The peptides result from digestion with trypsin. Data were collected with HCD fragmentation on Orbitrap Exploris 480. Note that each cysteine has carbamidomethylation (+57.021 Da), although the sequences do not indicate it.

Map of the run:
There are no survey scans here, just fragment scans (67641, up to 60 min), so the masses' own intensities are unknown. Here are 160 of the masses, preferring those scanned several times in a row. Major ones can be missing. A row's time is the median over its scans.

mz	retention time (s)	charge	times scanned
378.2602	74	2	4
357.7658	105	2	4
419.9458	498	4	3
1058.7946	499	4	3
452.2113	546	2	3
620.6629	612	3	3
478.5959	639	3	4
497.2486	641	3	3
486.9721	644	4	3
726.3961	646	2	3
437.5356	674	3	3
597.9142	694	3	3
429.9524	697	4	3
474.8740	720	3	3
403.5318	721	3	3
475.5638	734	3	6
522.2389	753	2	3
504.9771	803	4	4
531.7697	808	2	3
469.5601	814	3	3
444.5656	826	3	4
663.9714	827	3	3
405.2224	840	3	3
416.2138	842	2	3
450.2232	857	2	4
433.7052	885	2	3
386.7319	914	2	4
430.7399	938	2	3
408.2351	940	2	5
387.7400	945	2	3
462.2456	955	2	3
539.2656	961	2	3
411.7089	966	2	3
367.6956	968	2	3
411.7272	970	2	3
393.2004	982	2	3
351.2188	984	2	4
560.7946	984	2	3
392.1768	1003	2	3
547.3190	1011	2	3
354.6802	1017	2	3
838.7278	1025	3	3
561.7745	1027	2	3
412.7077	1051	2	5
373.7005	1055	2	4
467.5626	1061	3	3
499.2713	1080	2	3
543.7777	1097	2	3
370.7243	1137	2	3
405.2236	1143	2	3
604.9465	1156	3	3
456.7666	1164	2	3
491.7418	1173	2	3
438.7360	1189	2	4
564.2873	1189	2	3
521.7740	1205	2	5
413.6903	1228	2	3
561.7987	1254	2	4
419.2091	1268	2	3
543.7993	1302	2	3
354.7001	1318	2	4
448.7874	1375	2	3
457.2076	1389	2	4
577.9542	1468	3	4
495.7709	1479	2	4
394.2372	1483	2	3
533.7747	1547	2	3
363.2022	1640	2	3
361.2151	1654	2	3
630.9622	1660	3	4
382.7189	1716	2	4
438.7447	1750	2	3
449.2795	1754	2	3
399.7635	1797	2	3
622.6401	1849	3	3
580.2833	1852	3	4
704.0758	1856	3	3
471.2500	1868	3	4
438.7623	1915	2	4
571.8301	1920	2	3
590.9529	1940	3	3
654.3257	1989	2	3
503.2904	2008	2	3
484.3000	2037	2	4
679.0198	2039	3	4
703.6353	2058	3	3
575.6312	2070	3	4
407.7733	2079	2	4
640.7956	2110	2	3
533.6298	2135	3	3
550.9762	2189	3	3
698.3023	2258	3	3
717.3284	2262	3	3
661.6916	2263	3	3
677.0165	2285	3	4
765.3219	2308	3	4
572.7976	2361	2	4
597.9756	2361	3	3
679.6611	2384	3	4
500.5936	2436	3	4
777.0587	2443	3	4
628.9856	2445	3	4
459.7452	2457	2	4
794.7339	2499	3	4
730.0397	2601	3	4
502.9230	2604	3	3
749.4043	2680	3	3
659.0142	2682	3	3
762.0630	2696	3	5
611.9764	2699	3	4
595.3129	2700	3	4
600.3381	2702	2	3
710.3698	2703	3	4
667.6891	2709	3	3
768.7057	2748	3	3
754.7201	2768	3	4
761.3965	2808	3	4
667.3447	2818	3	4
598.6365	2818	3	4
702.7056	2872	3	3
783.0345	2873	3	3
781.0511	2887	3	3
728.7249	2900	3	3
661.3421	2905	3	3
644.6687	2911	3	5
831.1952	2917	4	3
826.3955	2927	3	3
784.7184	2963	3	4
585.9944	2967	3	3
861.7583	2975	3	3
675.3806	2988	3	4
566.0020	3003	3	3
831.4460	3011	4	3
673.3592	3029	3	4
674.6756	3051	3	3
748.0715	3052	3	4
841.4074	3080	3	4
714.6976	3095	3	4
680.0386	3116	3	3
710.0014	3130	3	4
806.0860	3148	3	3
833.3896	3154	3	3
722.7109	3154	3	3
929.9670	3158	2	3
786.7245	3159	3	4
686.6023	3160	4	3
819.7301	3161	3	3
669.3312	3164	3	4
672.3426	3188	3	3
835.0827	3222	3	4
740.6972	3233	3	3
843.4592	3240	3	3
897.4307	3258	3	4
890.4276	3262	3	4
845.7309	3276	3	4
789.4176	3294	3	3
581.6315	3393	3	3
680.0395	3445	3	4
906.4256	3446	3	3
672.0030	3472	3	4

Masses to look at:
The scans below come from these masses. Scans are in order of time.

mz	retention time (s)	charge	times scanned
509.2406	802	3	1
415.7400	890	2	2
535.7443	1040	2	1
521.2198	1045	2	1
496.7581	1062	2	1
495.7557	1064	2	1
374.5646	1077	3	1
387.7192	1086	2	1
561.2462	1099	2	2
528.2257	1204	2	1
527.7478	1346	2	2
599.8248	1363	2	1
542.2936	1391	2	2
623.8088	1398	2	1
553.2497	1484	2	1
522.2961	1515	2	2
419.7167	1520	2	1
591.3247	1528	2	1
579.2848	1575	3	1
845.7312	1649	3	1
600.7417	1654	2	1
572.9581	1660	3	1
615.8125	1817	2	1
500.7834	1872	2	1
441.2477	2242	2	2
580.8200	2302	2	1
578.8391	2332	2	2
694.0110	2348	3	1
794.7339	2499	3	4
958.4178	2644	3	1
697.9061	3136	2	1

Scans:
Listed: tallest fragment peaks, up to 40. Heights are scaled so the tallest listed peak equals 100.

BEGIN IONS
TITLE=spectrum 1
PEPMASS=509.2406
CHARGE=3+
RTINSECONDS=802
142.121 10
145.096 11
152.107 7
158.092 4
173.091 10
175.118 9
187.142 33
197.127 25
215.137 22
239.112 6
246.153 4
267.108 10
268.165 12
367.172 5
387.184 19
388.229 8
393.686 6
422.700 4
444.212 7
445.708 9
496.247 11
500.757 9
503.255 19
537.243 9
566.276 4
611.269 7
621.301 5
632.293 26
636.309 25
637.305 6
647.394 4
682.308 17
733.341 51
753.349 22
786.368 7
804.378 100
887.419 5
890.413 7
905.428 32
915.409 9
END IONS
Putative peptide: HEQAAVHAADAYSR, 99%
Annotation: {"y1-NH3": 158.092, "y1": 175.118, "a2": 239.112, "b2": 267.108, "a3": 367.172, "b7^2": 387.184, "b8^2": 422.700, "y8^2": 445.708, "y4": 496.247, "b5": 537.243, "y11^2": 566.276, "y5": 611.269, "y12-H2O^2": 621.301, "b6": 636.309, "y6": 682.308, "y7": 753.349, "y8": 890.413}
Likely co-fragmented peptide: LTATEDAAAR (2+, m/z 509.76): b2 215.137, y2 246.153, y4 388.229, y5 503.255, y6 632.293, y7 733.341, y8 804.378, y9 905.428

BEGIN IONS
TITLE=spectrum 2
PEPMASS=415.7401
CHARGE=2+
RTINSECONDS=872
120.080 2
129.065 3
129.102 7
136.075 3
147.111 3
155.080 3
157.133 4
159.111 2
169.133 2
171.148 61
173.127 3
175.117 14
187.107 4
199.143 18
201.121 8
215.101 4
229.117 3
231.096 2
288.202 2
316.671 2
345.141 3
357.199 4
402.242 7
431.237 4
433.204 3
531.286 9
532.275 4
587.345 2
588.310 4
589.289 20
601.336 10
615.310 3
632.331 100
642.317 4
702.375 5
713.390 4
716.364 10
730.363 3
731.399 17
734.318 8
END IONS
Putative peptide: VVTENIR, 50% or VVTENLR, 50%
Annotation under the best match: {"a2": 171.148, "int. VT-CO": 173.127, "y1": 175.117, "b2": 199.143, "int. VT": 201.121, "int. TE": 231.096, "y2": 288.202, "y5^2": 316.671, "y6-H2O^2": 357.199, "y3": 402.242, "y4": 531.286, "y5-NH3": 615.310, "y5": 632.331, "y6-H2O": 713.390, "y6": 731.399}

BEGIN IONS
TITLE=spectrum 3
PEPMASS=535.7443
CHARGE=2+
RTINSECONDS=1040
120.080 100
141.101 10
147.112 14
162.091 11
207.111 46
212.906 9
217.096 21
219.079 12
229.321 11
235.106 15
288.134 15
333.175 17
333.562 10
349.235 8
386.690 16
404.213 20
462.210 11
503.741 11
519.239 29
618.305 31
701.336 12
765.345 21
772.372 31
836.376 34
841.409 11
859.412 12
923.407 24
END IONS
Putative peptide: FSAM[Oxidation]VDAGEK, 99%
Annotation: {"immonium F": 120.080, "y1": 147.112, "a2": 207.111, "b2-H2O": 217.096, "int. AM[Oxidation]": 219.079, "b2": 235.106, "b3-H2O": 288.134, "y3": 333.175, "y4": 404.213, "y9^2": 462.210, "precursor-CH4SO^2": 503.741, "y5": 519.239, "y6": 618.305, "y7": 765.345, "y8": 836.376, "y9-CH4SO": 859.412, "y9": 923.407}

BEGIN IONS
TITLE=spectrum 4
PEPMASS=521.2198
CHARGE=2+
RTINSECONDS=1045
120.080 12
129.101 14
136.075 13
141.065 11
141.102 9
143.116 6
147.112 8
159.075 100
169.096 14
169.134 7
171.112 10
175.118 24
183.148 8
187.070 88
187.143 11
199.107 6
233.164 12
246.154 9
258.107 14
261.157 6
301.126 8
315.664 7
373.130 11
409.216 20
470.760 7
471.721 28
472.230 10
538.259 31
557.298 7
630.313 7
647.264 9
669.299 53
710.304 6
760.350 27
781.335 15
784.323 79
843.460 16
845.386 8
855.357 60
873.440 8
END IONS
Putative peptide: DAADMEYAR, 99%
Annotation: {"immonium Y": 136.075, "a2": 159.075, "y1": 175.118, "b2": 187.070, "y2": 246.154, "b3": 258.107, "b4": 373.130, "y3": 409.216, "y4": 538.259, "y5": 669.299, "y6": 784.323, "y7": 855.357}

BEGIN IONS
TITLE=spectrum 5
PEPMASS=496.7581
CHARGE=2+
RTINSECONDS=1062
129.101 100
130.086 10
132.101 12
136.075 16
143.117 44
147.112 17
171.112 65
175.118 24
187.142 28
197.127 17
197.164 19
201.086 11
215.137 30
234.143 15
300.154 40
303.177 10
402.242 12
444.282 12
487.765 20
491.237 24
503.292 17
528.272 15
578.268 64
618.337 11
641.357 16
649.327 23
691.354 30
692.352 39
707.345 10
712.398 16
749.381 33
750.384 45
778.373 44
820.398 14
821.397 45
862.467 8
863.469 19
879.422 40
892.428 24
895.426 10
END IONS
Putative peptide: VAEISGGMAR isolated at M+2, 99%
Annotation: {"a2": 143.117, "b2": 171.112, "y1": 175.118, "b3": 300.154, "y5": 491.237, "y6": 578.268, "y7": 691.354, "y7 13C": 692.352, "y8": 820.398, "y8 13C": 821.397}

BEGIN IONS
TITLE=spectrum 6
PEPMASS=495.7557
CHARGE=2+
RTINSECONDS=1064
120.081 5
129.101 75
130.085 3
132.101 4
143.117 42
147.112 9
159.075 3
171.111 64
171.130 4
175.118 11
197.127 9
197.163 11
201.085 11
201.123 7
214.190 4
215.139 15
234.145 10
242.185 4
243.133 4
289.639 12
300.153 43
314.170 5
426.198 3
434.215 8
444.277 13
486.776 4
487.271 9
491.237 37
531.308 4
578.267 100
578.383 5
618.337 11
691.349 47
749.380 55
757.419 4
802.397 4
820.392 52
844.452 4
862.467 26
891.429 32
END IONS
Putative peptide: VAEISGGMAR, 99%
Annotation: {"a2": 143.117, "b2": 171.111, "y1": 175.118, "int. AE": 201.085, "int. IS": 201.123, "int. EI-CO": 215.139, "int. EI": 243.133, "y6^2": 289.639, "b3": 300.153, "int. AEI": 314.170, "y4": 434.215, "y5": 491.237, "y6": 578.267, "y7": 691.349, "y8": 820.392, "y9": 891.429}

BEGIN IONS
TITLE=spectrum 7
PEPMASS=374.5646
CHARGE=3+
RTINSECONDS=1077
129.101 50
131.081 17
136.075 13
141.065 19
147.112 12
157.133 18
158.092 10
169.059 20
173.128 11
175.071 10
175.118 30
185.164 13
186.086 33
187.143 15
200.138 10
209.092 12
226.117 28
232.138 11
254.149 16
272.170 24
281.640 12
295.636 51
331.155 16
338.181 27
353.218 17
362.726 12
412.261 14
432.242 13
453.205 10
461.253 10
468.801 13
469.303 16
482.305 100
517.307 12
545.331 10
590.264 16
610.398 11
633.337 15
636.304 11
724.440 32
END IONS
Putative peptide: ANLVNKPLPR, 99%
Annotation: {"a2": 158.092, "b2-NH3": 169.059, "y1": 175.118, "b2": 186.086, "y2": 272.170, "y6^2": 362.726, "y7^2": 412.261, "y8^2": 468.801, "y4": 482.305, "y9-NH3^2": 517.307, "y5": 610.398, "y6": 724.440}

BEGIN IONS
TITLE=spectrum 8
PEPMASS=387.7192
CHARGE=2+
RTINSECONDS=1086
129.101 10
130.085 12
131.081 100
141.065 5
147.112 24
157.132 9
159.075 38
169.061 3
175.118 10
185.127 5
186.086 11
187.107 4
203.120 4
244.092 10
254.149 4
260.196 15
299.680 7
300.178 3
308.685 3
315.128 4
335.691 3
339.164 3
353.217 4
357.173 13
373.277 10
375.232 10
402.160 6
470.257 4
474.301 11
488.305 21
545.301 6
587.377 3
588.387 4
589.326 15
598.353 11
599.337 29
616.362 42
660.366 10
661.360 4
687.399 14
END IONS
Putative peptide: SAQDILK, 90%
Annotation: {"y1-H2O": 129.101, "y1-NH3": 130.085, "a2": 131.081, "b2-H2O": 141.065, "y1": 147.112, "b2": 159.075, "int. QD": 244.092, "y2": 260.196, "y5-H2O^2": 299.680, "y5^2": 308.685, "int. AQD": 315.128, "y6-NH3^2": 335.691, "int. QDI": 357.173, "y3": 373.277, "b4": 402.160, "int. QDIL": 470.257, "y4": 488.305, "y5-H2O": 598.353, "y5-NH3": 599.337, "y5": 616.362, "y6": 687.399}

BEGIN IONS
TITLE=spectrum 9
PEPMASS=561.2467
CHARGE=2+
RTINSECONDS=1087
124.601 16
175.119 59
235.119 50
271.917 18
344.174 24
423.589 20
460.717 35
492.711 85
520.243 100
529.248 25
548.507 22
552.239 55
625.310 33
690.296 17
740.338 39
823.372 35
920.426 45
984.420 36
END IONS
Putative peptide: HPM[Oxidation]DFATMR, 99%
Annotation: {"y1": 175.119, "b2": 235.119, "y8-CH4SO^2": 460.717, "y8^2": 492.711, "precursor-CH4SO^2": 529.248, "precursor-H2O^2": 552.239, "y5": 625.310, "y6": 740.338, "y7-CH4SO": 823.372, "y8-CH4SO": 920.426, "y8": 984.420}

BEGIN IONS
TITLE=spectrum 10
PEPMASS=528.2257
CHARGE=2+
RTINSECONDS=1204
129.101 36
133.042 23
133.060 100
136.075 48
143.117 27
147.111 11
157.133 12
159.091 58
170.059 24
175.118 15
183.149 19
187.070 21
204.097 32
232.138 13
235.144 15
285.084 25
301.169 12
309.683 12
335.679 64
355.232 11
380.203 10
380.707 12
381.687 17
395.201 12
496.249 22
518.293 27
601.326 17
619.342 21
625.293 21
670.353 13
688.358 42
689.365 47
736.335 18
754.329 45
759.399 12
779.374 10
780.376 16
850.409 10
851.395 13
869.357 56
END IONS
Putative peptide: WDEETYGR, 99%
Annotation: {"immonium Y": 136.075, "immonium W": 159.091, "y1": 175.118, "y2": 232.138, "y3": 395.201, "y4": 496.249, "y5": 625.293, "y6": 754.329, "y7": 869.357}

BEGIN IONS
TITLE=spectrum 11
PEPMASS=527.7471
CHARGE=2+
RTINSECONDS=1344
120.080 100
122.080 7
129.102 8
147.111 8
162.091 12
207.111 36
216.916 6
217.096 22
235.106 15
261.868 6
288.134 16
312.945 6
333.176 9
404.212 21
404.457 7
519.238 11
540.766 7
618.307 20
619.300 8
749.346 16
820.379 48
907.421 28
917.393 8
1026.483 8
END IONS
Compared with scan 3, the neutral mass is about 15.99 Da lighter. Recurring here: scan 3's b2, y1, y3, y4, y5 and y6. Moved by the same mass: that scan's y7 to 749.346, y8 to 820.379, y9 to 907.421.
Putative peptide: FSAMVDAGEK, 99%
Annotation: {"immonium F": 120.080, "y1-H2O": 129.102, "y1": 147.111, "a2": 207.111, "b2-H2O": 217.096, "b2": 235.106, "b3-H2O": 288.134, "y3": 333.176, "y4": 404.212, "y5": 519.238, "y6": 618.307, "y7": 749.346, "y8": 820.379, "y9": 907.421}

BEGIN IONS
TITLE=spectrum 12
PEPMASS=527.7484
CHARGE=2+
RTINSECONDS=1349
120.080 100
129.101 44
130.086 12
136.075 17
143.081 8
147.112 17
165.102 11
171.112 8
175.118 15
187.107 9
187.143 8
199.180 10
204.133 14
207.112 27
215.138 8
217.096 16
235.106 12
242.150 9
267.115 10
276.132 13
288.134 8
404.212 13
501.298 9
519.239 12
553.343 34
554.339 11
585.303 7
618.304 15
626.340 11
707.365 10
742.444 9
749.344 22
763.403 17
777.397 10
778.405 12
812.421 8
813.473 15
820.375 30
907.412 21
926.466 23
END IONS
Same precursor as scan 11 and at about the same time. Recurring here: that scan's b2, y1, y4, y5, y6, y7, y8 and y9.
Putative peptide: FSAMVDAGEK, 99%
Annotation: {"immonium F": 120.080, "y1-H2O": 129.101, "y1-NH3": 130.086, "y1": 147.112, "a2": 207.112, "b2-H2O": 217.096, "b2": 235.106, "b3-H2O": 288.134, "y4": 404.212, "y5": 519.239, "y6": 618.304, "y7": 749.344, "y8": 820.375, "y9": 907.412}

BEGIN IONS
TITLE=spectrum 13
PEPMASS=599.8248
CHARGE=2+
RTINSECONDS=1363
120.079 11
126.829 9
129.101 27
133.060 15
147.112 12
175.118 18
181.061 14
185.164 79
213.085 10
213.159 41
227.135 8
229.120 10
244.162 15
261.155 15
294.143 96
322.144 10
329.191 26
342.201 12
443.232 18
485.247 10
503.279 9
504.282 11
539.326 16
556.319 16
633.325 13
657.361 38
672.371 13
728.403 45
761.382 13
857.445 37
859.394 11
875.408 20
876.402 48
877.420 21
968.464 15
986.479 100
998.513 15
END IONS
Putative peptide: VIEEATLNPGR, 99%
Annotation: {"y1": 175.118, "a2": 185.164, "b2": 213.159, "y3": 329.191, "b3": 342.201, "y4": 443.232, "y5": 556.319, "y6": 657.361, "y7": 728.403, "y8": 857.445, "y9-H2O": 968.464, "y9": 986.479}

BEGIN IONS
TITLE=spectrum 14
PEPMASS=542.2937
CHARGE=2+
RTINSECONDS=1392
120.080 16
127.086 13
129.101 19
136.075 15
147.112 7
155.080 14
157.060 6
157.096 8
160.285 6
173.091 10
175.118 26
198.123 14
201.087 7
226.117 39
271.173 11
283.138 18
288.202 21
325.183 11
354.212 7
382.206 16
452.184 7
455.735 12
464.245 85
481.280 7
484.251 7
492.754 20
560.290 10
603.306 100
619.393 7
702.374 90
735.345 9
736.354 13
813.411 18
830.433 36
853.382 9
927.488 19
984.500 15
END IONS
Putative peptide: VGPQVGEELR, 99%
Annotation: {"int. GP-CO": 127.086, "a2": 129.101, "int. GP": 155.080, "b2": 157.096, "y1": 175.118, "int. PQ-CO": 198.123, "int. PQ": 226.117, "y2-NH3": 271.173, "int. GPQ": 283.138, "y2": 288.202, "int. PQV": 325.183, "a4": 354.212, "b4": 382.206, "y8-NH3^2": 455.735, "y8^2": 464.245, "y9^2": 492.754, "y5": 603.306, "y6": 702.374, "y7-NH3": 813.411, "y7": 830.433, "y8": 927.488, "y9": 984.500}

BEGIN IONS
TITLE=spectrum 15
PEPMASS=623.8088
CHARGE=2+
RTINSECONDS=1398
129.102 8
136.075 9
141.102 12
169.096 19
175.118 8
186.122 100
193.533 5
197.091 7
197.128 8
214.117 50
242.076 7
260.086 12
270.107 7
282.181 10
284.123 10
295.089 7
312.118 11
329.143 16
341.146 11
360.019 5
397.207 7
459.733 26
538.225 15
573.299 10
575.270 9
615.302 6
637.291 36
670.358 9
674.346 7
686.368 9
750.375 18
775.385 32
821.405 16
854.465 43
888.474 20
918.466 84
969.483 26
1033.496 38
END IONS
Putative peptide: NVDPALVEM[Oxidation]SR, 99%
Annotation: {"int. PA-CO": 141.102, "int. PA": 169.096, "y1": 175.118, "a2": 186.122, "b2-NH3": 197.091, "b2": 214.117, "int. PAL": 282.181, "int. DPA": 284.123, "b3-NH3": 312.118, "b3": 329.143, "int. DPAL": 397.207, "y8^2": 459.733, "y4": 538.225, "y5": 637.291, "y6": 750.375, "y7": 821.405, "y8-CH4SO": 854.465, "y8": 918.466, "y9": 1033.496}

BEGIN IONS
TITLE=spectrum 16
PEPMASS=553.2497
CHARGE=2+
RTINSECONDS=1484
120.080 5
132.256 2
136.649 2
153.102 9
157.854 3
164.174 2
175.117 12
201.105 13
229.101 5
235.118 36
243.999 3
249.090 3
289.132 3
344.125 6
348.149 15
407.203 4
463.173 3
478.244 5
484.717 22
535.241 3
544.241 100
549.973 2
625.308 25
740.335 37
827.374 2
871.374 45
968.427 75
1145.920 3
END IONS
Relative to scan 9, this peptide measures about 15.99 Da lighter. Shared peaks include that scan's b2, y1, y5 and y6. Shifted by that mass, divided by the ion's charge: that scan's y8 to 968.427, y8^2 to 484.717.
Putative peptide: HPMDFATMR, 99%
Annotation: {"immonium F": 120.080, "y1": 175.117, "int. PM-CO": 201.105, "int. PM": 229.101, "b2": 235.118, "y2-NH3": 289.132, "int. PMD": 344.125, "b3-H2O": 348.149, "y3": 407.203, "b4-H2O": 463.173, "y4": 478.244, "y8^2": 484.717, "precursor-H2O^2": 544.241, "y5": 625.308, "y6": 740.335, "y7": 871.374, "y8": 968.427}

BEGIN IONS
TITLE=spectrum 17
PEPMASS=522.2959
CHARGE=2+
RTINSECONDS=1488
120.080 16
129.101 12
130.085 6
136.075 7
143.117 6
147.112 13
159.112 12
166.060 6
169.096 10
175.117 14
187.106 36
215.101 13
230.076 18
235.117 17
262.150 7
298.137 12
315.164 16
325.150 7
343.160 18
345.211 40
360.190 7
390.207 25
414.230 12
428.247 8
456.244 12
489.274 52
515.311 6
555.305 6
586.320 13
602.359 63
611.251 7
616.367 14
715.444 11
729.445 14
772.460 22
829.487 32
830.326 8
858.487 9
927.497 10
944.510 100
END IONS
Putative peptide: VN[Deamidated]GGLLVQSR, 99%
Annotation: {"y1": 175.117, "a2": 187.106, "b2": 215.101, "int. N[Deamidated]GG": 230.076, "y2": 262.150, "int. VQS": 315.164, "int. N[Deamidated]GGL": 343.160, "y3": 390.207, "int. LVQS": 428.247, "y4": 489.274, "b6": 555.305, "y5": 602.359, "y6": 715.444, "y7": 772.460, "y8": 829.487, "y9-NH3": 927.497, "y9": 944.510}

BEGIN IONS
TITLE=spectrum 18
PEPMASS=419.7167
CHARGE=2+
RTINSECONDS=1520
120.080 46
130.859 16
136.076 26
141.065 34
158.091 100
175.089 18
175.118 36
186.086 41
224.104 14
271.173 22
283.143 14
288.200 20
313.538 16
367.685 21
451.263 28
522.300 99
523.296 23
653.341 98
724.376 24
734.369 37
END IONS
Putative peptide: NAMAYLR, 99%
Annotation: {"immonium Y": 136.076, "a2": 158.091, "y1": 175.118, "b2": 186.086, "y2-NH3": 271.173, "y2": 288.200, "y3": 451.263, "y4": 522.300, "y5": 653.341, "y6": 724.376}

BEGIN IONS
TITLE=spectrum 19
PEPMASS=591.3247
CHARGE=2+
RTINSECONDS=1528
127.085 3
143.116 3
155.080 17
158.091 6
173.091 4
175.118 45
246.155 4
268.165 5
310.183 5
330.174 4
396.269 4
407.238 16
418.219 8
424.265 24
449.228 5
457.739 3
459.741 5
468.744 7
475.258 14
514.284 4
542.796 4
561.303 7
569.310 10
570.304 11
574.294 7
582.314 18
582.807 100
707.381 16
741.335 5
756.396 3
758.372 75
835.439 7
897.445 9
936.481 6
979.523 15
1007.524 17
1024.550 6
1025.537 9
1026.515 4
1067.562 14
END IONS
Putative peptide: PGIRPGEQTAR, 99%
Annotation: {"a2": 127.085, "b2": 155.080, "y1-NH3": 158.091, "int. TA": 173.091, "y1": 175.118, "y2": 246.155, "b3": 268.165, "y3-NH3": 330.174, "a4": 396.269, "b4-NH3": 407.238, "b8^2": 418.219, "b4": 424.265, "y8-NH3^2": 449.228, "y8^2": 457.739, "b9-H2O^2": 459.741, "b9^2": 468.744, "y4": 475.258, "y9^2": 514.284, "y10^2": 542.796, "b6-NH3": 561.303, "precursor-H2O^2": 582.314, "precursor-NH3^2": 582.807, "b7": 707.381, "y7-NH3": 741.335, "y7": 758.372, "b8": 835.439, "y8-NH3": 897.445, "b9": 936.481, "a10": 979.523, "b10": 1007.524, "y10-NH3": 1067.562}

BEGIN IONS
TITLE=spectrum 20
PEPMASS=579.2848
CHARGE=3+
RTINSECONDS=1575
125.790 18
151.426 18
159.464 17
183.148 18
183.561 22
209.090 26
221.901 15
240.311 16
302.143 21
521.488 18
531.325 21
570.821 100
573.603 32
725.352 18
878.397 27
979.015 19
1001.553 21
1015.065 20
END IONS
Putative peptide: not identified

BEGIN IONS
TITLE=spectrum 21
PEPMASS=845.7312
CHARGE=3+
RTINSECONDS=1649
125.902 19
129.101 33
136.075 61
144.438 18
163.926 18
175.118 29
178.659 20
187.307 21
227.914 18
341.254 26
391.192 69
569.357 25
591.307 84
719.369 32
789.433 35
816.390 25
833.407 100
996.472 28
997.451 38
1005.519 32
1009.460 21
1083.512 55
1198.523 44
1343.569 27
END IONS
Putative peptide: KVIVEGYTDSTGSDSYNQSLSER, 99%
Annotation: {"immonium Y": 136.075, "y1": 175.118, "b3": 341.254, "y3": 391.192, "b5": 569.357, "y5": 591.307, "y6": 719.369, "y7-NH3": 816.390, "y7": 833.407, "y8": 996.472, "b9": 1005.519, "y9": 1083.512, "y10": 1198.523}

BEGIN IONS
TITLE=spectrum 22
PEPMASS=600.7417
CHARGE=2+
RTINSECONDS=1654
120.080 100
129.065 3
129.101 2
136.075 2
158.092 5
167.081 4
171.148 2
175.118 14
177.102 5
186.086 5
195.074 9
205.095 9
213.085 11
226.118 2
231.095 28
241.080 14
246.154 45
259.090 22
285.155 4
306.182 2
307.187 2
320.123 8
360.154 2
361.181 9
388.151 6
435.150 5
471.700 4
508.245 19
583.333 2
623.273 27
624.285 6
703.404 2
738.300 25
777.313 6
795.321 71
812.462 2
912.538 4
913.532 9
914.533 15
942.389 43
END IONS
Putative peptide: EEFGDDFDAR, 99%
Annotation: {"immonium F": 120.080, "y1-NH3": 158.092, "y1": 175.118, "int. FG-CO": 177.102, "int. FG": 205.095, "a2": 231.095, "b2-H2O": 241.080, "y2": 246.154, "b2": 259.090, "int. FGD": 320.123, "y3": 361.181, "b3-H2O": 388.151, "int. FGDD": 435.150, "y8^2": 471.700, "y4": 508.245, "y5": 623.273, "y6": 738.300, "y7-H2O": 777.313, "y7": 795.321, "y8": 942.389}

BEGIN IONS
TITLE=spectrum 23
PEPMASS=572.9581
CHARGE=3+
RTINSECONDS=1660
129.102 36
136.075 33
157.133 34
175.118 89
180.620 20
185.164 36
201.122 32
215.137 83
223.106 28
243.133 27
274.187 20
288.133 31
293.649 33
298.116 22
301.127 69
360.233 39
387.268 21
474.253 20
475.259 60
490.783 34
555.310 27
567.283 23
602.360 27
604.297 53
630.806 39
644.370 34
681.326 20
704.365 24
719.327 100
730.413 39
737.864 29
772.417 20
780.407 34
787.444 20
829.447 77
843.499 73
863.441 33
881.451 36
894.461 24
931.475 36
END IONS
Putative peptide: ELLTHGFTVDEN[Deamidated]GRK, 99%
Annotation: {"y1-H2O": 129.102, "y3^2": 180.620, "a2": 215.137, "b2": 243.133, "y5-H2O^2": 293.649, "y3": 360.233, "y4": 475.259, "precursor-NH3^3": 567.283, "y5": 604.297, "y12^2": 681.326, "y6": 719.327, "y13^2": 737.864, "b7-H2O": 780.407, "b8-H2O": 881.451}

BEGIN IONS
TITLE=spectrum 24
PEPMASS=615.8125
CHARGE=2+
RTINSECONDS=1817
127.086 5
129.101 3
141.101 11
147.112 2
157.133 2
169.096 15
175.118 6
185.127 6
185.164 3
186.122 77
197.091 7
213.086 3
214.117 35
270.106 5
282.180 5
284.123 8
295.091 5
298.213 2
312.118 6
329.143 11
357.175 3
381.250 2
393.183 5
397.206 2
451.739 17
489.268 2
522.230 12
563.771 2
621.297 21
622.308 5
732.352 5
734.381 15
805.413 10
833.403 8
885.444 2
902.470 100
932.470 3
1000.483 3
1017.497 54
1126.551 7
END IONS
Putative peptide: NVDPALVEM[Oxidation]AR, 85% or NVDPALVEMSR, 5%
Annotation under the best match: {"int. PA-CO": 141.101, "int. AL-CO": 157.133, "int. PA": 169.096, "y1": 175.118, "int. AL": 185.127, "a2": 186.122, "b2-NH3": 197.091, "int. DP": 213.086, "b2": 214.117, "int. PAL": 282.180, "int. DPA": 284.123, "b3-NH3": 312.118, "b3": 329.143, "int. DPAL": 397.206, "y8^2": 451.739, "y4": 522.230, "y5": 621.297, "y6": 734.381, "y7": 805.413, "y8-NH3": 885.444, "y8": 902.470, "y9": 1017.497}

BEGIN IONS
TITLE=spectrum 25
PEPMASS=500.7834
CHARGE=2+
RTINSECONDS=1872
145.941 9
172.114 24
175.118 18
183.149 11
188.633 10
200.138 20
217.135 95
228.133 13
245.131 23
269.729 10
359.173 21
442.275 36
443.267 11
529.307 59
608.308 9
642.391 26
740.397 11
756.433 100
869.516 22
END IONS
Putative peptide: MLNLSPVAR, 99%
Annotation: {"y1": 175.118, "int. LN-CO": 200.138, "a2": 217.135, "int. LN": 228.133, "b2": 245.131, "b3": 359.173, "y4": 442.275, "y5": 529.307, "y6": 642.391, "y7": 756.433, "y8": 869.516}

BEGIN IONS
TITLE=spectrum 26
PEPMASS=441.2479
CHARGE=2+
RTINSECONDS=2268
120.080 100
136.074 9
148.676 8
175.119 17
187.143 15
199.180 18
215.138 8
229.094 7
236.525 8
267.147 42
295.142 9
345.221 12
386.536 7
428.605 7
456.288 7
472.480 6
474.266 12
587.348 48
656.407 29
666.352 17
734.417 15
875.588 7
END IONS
Putative peptide: FFLEVAR, 99%
Annotation: {"immonium F": 120.080, "y1": 175.119, "a2": 267.147, "b2": 295.142, "y3": 345.221, "y4": 474.266, "y5": 587.348, "y6": 734.417}

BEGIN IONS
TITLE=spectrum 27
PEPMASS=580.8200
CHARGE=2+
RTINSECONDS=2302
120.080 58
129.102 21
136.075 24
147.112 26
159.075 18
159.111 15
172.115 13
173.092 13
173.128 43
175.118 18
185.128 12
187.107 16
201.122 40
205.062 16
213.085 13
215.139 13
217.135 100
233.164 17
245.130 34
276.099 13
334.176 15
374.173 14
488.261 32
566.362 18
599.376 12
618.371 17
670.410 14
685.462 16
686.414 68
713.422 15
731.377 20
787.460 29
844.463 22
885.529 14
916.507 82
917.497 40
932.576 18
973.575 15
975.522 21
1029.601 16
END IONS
Putative peptide: no reliable match

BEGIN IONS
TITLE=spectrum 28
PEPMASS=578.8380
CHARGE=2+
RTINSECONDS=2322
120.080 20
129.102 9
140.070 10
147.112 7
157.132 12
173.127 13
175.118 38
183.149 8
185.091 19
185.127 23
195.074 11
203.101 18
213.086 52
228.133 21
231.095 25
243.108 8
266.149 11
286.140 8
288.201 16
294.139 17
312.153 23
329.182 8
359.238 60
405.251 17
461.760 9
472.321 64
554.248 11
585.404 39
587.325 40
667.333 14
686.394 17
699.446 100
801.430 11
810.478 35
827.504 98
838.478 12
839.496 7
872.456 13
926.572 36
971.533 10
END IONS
Putative peptide: ETVQNLIALR, 99%
Annotation: {"int. IA-CO": 157.132, "y1": 175.118, "int. IA": 185.127, "a2": 203.101, "b2-H2O": 213.086, "int. VQ": 228.133, "b2": 231.095, "int. QN": 243.108, "y2": 288.201, "b3-H2O": 312.153, "int. TVQ": 329.182, "y3": 359.238, "y4": 472.321, "b5-H2O": 554.248, "y5": 585.404, "b6-H2O": 667.333, "y6": 699.446, "y7-NH3": 810.478, "y7": 827.504, "y8": 926.572}

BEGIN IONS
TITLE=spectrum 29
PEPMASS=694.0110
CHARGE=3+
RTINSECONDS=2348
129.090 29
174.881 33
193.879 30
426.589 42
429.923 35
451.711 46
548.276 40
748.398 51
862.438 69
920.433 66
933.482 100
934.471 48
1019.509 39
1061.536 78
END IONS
Putative peptide: MTRPGEFTVQANSIEMLR, 90%
Annotation: {"b8-H2O^2": 451.711, "y4": 548.276, "y6": 748.398, "y7": 862.438, "b8": 920.433, "y8": 933.482, "b9": 1019.509, "y9": 1061.536}

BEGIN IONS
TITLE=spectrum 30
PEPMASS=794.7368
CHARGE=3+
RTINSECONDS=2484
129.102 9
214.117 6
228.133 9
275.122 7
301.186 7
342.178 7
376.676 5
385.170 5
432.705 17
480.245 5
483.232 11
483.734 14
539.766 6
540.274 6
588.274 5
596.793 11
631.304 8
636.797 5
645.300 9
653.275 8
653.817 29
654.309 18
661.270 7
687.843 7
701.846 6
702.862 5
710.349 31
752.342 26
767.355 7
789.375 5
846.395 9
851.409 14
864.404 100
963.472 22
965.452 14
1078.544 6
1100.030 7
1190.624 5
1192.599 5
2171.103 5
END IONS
Putative peptide: HHNTYVVNLNNLVPGTEFEGK, 90%
Annotation: {"y1-H2O": 129.102, "int. VN": 214.117, "int. NL": 228.133, "b2": 275.122, "int. NLN": 342.178, "b6^2": 376.676, "int. PGTE": 385.170, "y8^2": 432.705, "y4": 480.245, "b8^2": 483.232, "b9^2": 539.766, "b10-NH3^2": 588.274, "b10^2": 596.793, "b11-NH3^2": 645.300, "b5": 653.275, "b11^2": 653.817, "b12-NH3^2": 701.846, "b12^2": 710.349, "b6": 752.342, "y7": 767.355, "y8-H2O": 846.395, "b7": 851.409, "y8": 864.404, "y9": 963.472, "b8": 965.452, "b9": 1078.544, "b10": 1192.599}

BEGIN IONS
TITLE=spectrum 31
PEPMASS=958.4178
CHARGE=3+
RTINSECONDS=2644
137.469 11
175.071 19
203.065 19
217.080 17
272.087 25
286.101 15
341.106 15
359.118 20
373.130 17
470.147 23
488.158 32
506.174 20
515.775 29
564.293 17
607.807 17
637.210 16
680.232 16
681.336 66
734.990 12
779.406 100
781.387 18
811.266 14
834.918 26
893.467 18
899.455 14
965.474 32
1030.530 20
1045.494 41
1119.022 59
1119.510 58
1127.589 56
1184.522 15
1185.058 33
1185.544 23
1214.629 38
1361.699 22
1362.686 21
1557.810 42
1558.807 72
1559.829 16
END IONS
Putative peptide: DSSSEMFCDQEPVFSPHLVSQGSFR, 99%
Annotation: {"a2": 175.071, "b2": 203.065, "int. SE": 217.080, "b3-H2O": 272.087, "b4-H2O": 359.118, "b5-H2O": 488.158, "b5": 506.174, "y9^2": 515.775, "y10^2": 564.293, "y11^2": 607.807, "b6": 637.210, "y6": 681.336, "y14^2": 779.406, "y15-H2O^2": 834.918, "y8": 893.467, "y16-NH3^2": 899.455, "y17^2": 965.474, "y9": 1030.530, "y18^2": 1045.494, "y19^2": 1119.022, "y10": 1127.589, "y11": 1214.629, "y12": 1361.699, "y14": 1557.810, "y14 13C": 1558.807}

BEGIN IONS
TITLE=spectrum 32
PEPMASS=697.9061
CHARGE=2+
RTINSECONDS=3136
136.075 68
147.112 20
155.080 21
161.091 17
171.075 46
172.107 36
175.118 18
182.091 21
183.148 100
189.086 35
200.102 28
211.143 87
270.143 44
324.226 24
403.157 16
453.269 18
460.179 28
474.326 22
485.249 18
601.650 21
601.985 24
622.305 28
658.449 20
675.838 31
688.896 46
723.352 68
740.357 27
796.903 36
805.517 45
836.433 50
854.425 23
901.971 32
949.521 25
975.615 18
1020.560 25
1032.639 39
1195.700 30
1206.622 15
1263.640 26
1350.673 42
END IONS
Putative peptide: QAYGGIFAITLIK, 99%
Annotation: {"immonium Y": 136.075, "y1": 147.112, "a2": 172.107, "b2-H2O": 182.091, "b2": 200.102, "b4-NH3": 403.157, "b5-NH3": 460.179, "y4": 474.326, "y6": 658.449, "precursor-H2O^2": 688.896, "y7": 805.517, "y9": 975.615, "y10": 1032.639, "y11": 1195.700}

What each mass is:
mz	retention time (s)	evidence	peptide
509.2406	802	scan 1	HEQAAVHAADAYSR
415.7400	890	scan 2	VVTENIR (I or L uncertain)
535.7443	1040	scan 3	FSAM[Oxidation]VDAGEK
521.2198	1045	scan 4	DAADMEYAR
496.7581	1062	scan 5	VAEISGGMAR isolated at M+2
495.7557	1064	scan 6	VAEISGGMAR
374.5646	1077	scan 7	ANLVNKPLPR
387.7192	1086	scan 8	SAQDILK
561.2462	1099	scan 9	HPM[Oxidation]DFATMR
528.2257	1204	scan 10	WDEETYGR
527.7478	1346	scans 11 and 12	FSAMVDAGEK
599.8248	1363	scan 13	VIEEATLNPGR
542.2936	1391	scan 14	VGPQVGEELR
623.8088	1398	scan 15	NVDPALVEM[Oxidation]SR
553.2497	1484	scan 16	HPMDFATMR
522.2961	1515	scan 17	VN[Deamidated]GGLLVQSR
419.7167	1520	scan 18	NAMAYLR
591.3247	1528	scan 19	PGIRPGEQTAR
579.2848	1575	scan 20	not assigned
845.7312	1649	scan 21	KVIVEGYTDSTGSDSYNQSLSER
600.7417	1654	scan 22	EEFGDDFDAR
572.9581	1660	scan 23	ELLTHGFTVDEN[Deamidated]GRK
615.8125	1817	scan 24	NVDPALVEM[Oxidation]AR
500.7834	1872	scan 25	MLNLSPVAR
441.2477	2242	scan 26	FFLEVAR
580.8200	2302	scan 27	not assigned
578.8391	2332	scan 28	ETVQNLIALR
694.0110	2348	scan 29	MTRPGEFTVQANSIEMLR
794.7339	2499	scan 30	HHNTYVVNLNNLVPGTEFEGK
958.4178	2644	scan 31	DSSSEMFCDQEPVFSPHLVSQGSFR
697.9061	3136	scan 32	QAYGGIFAITLIK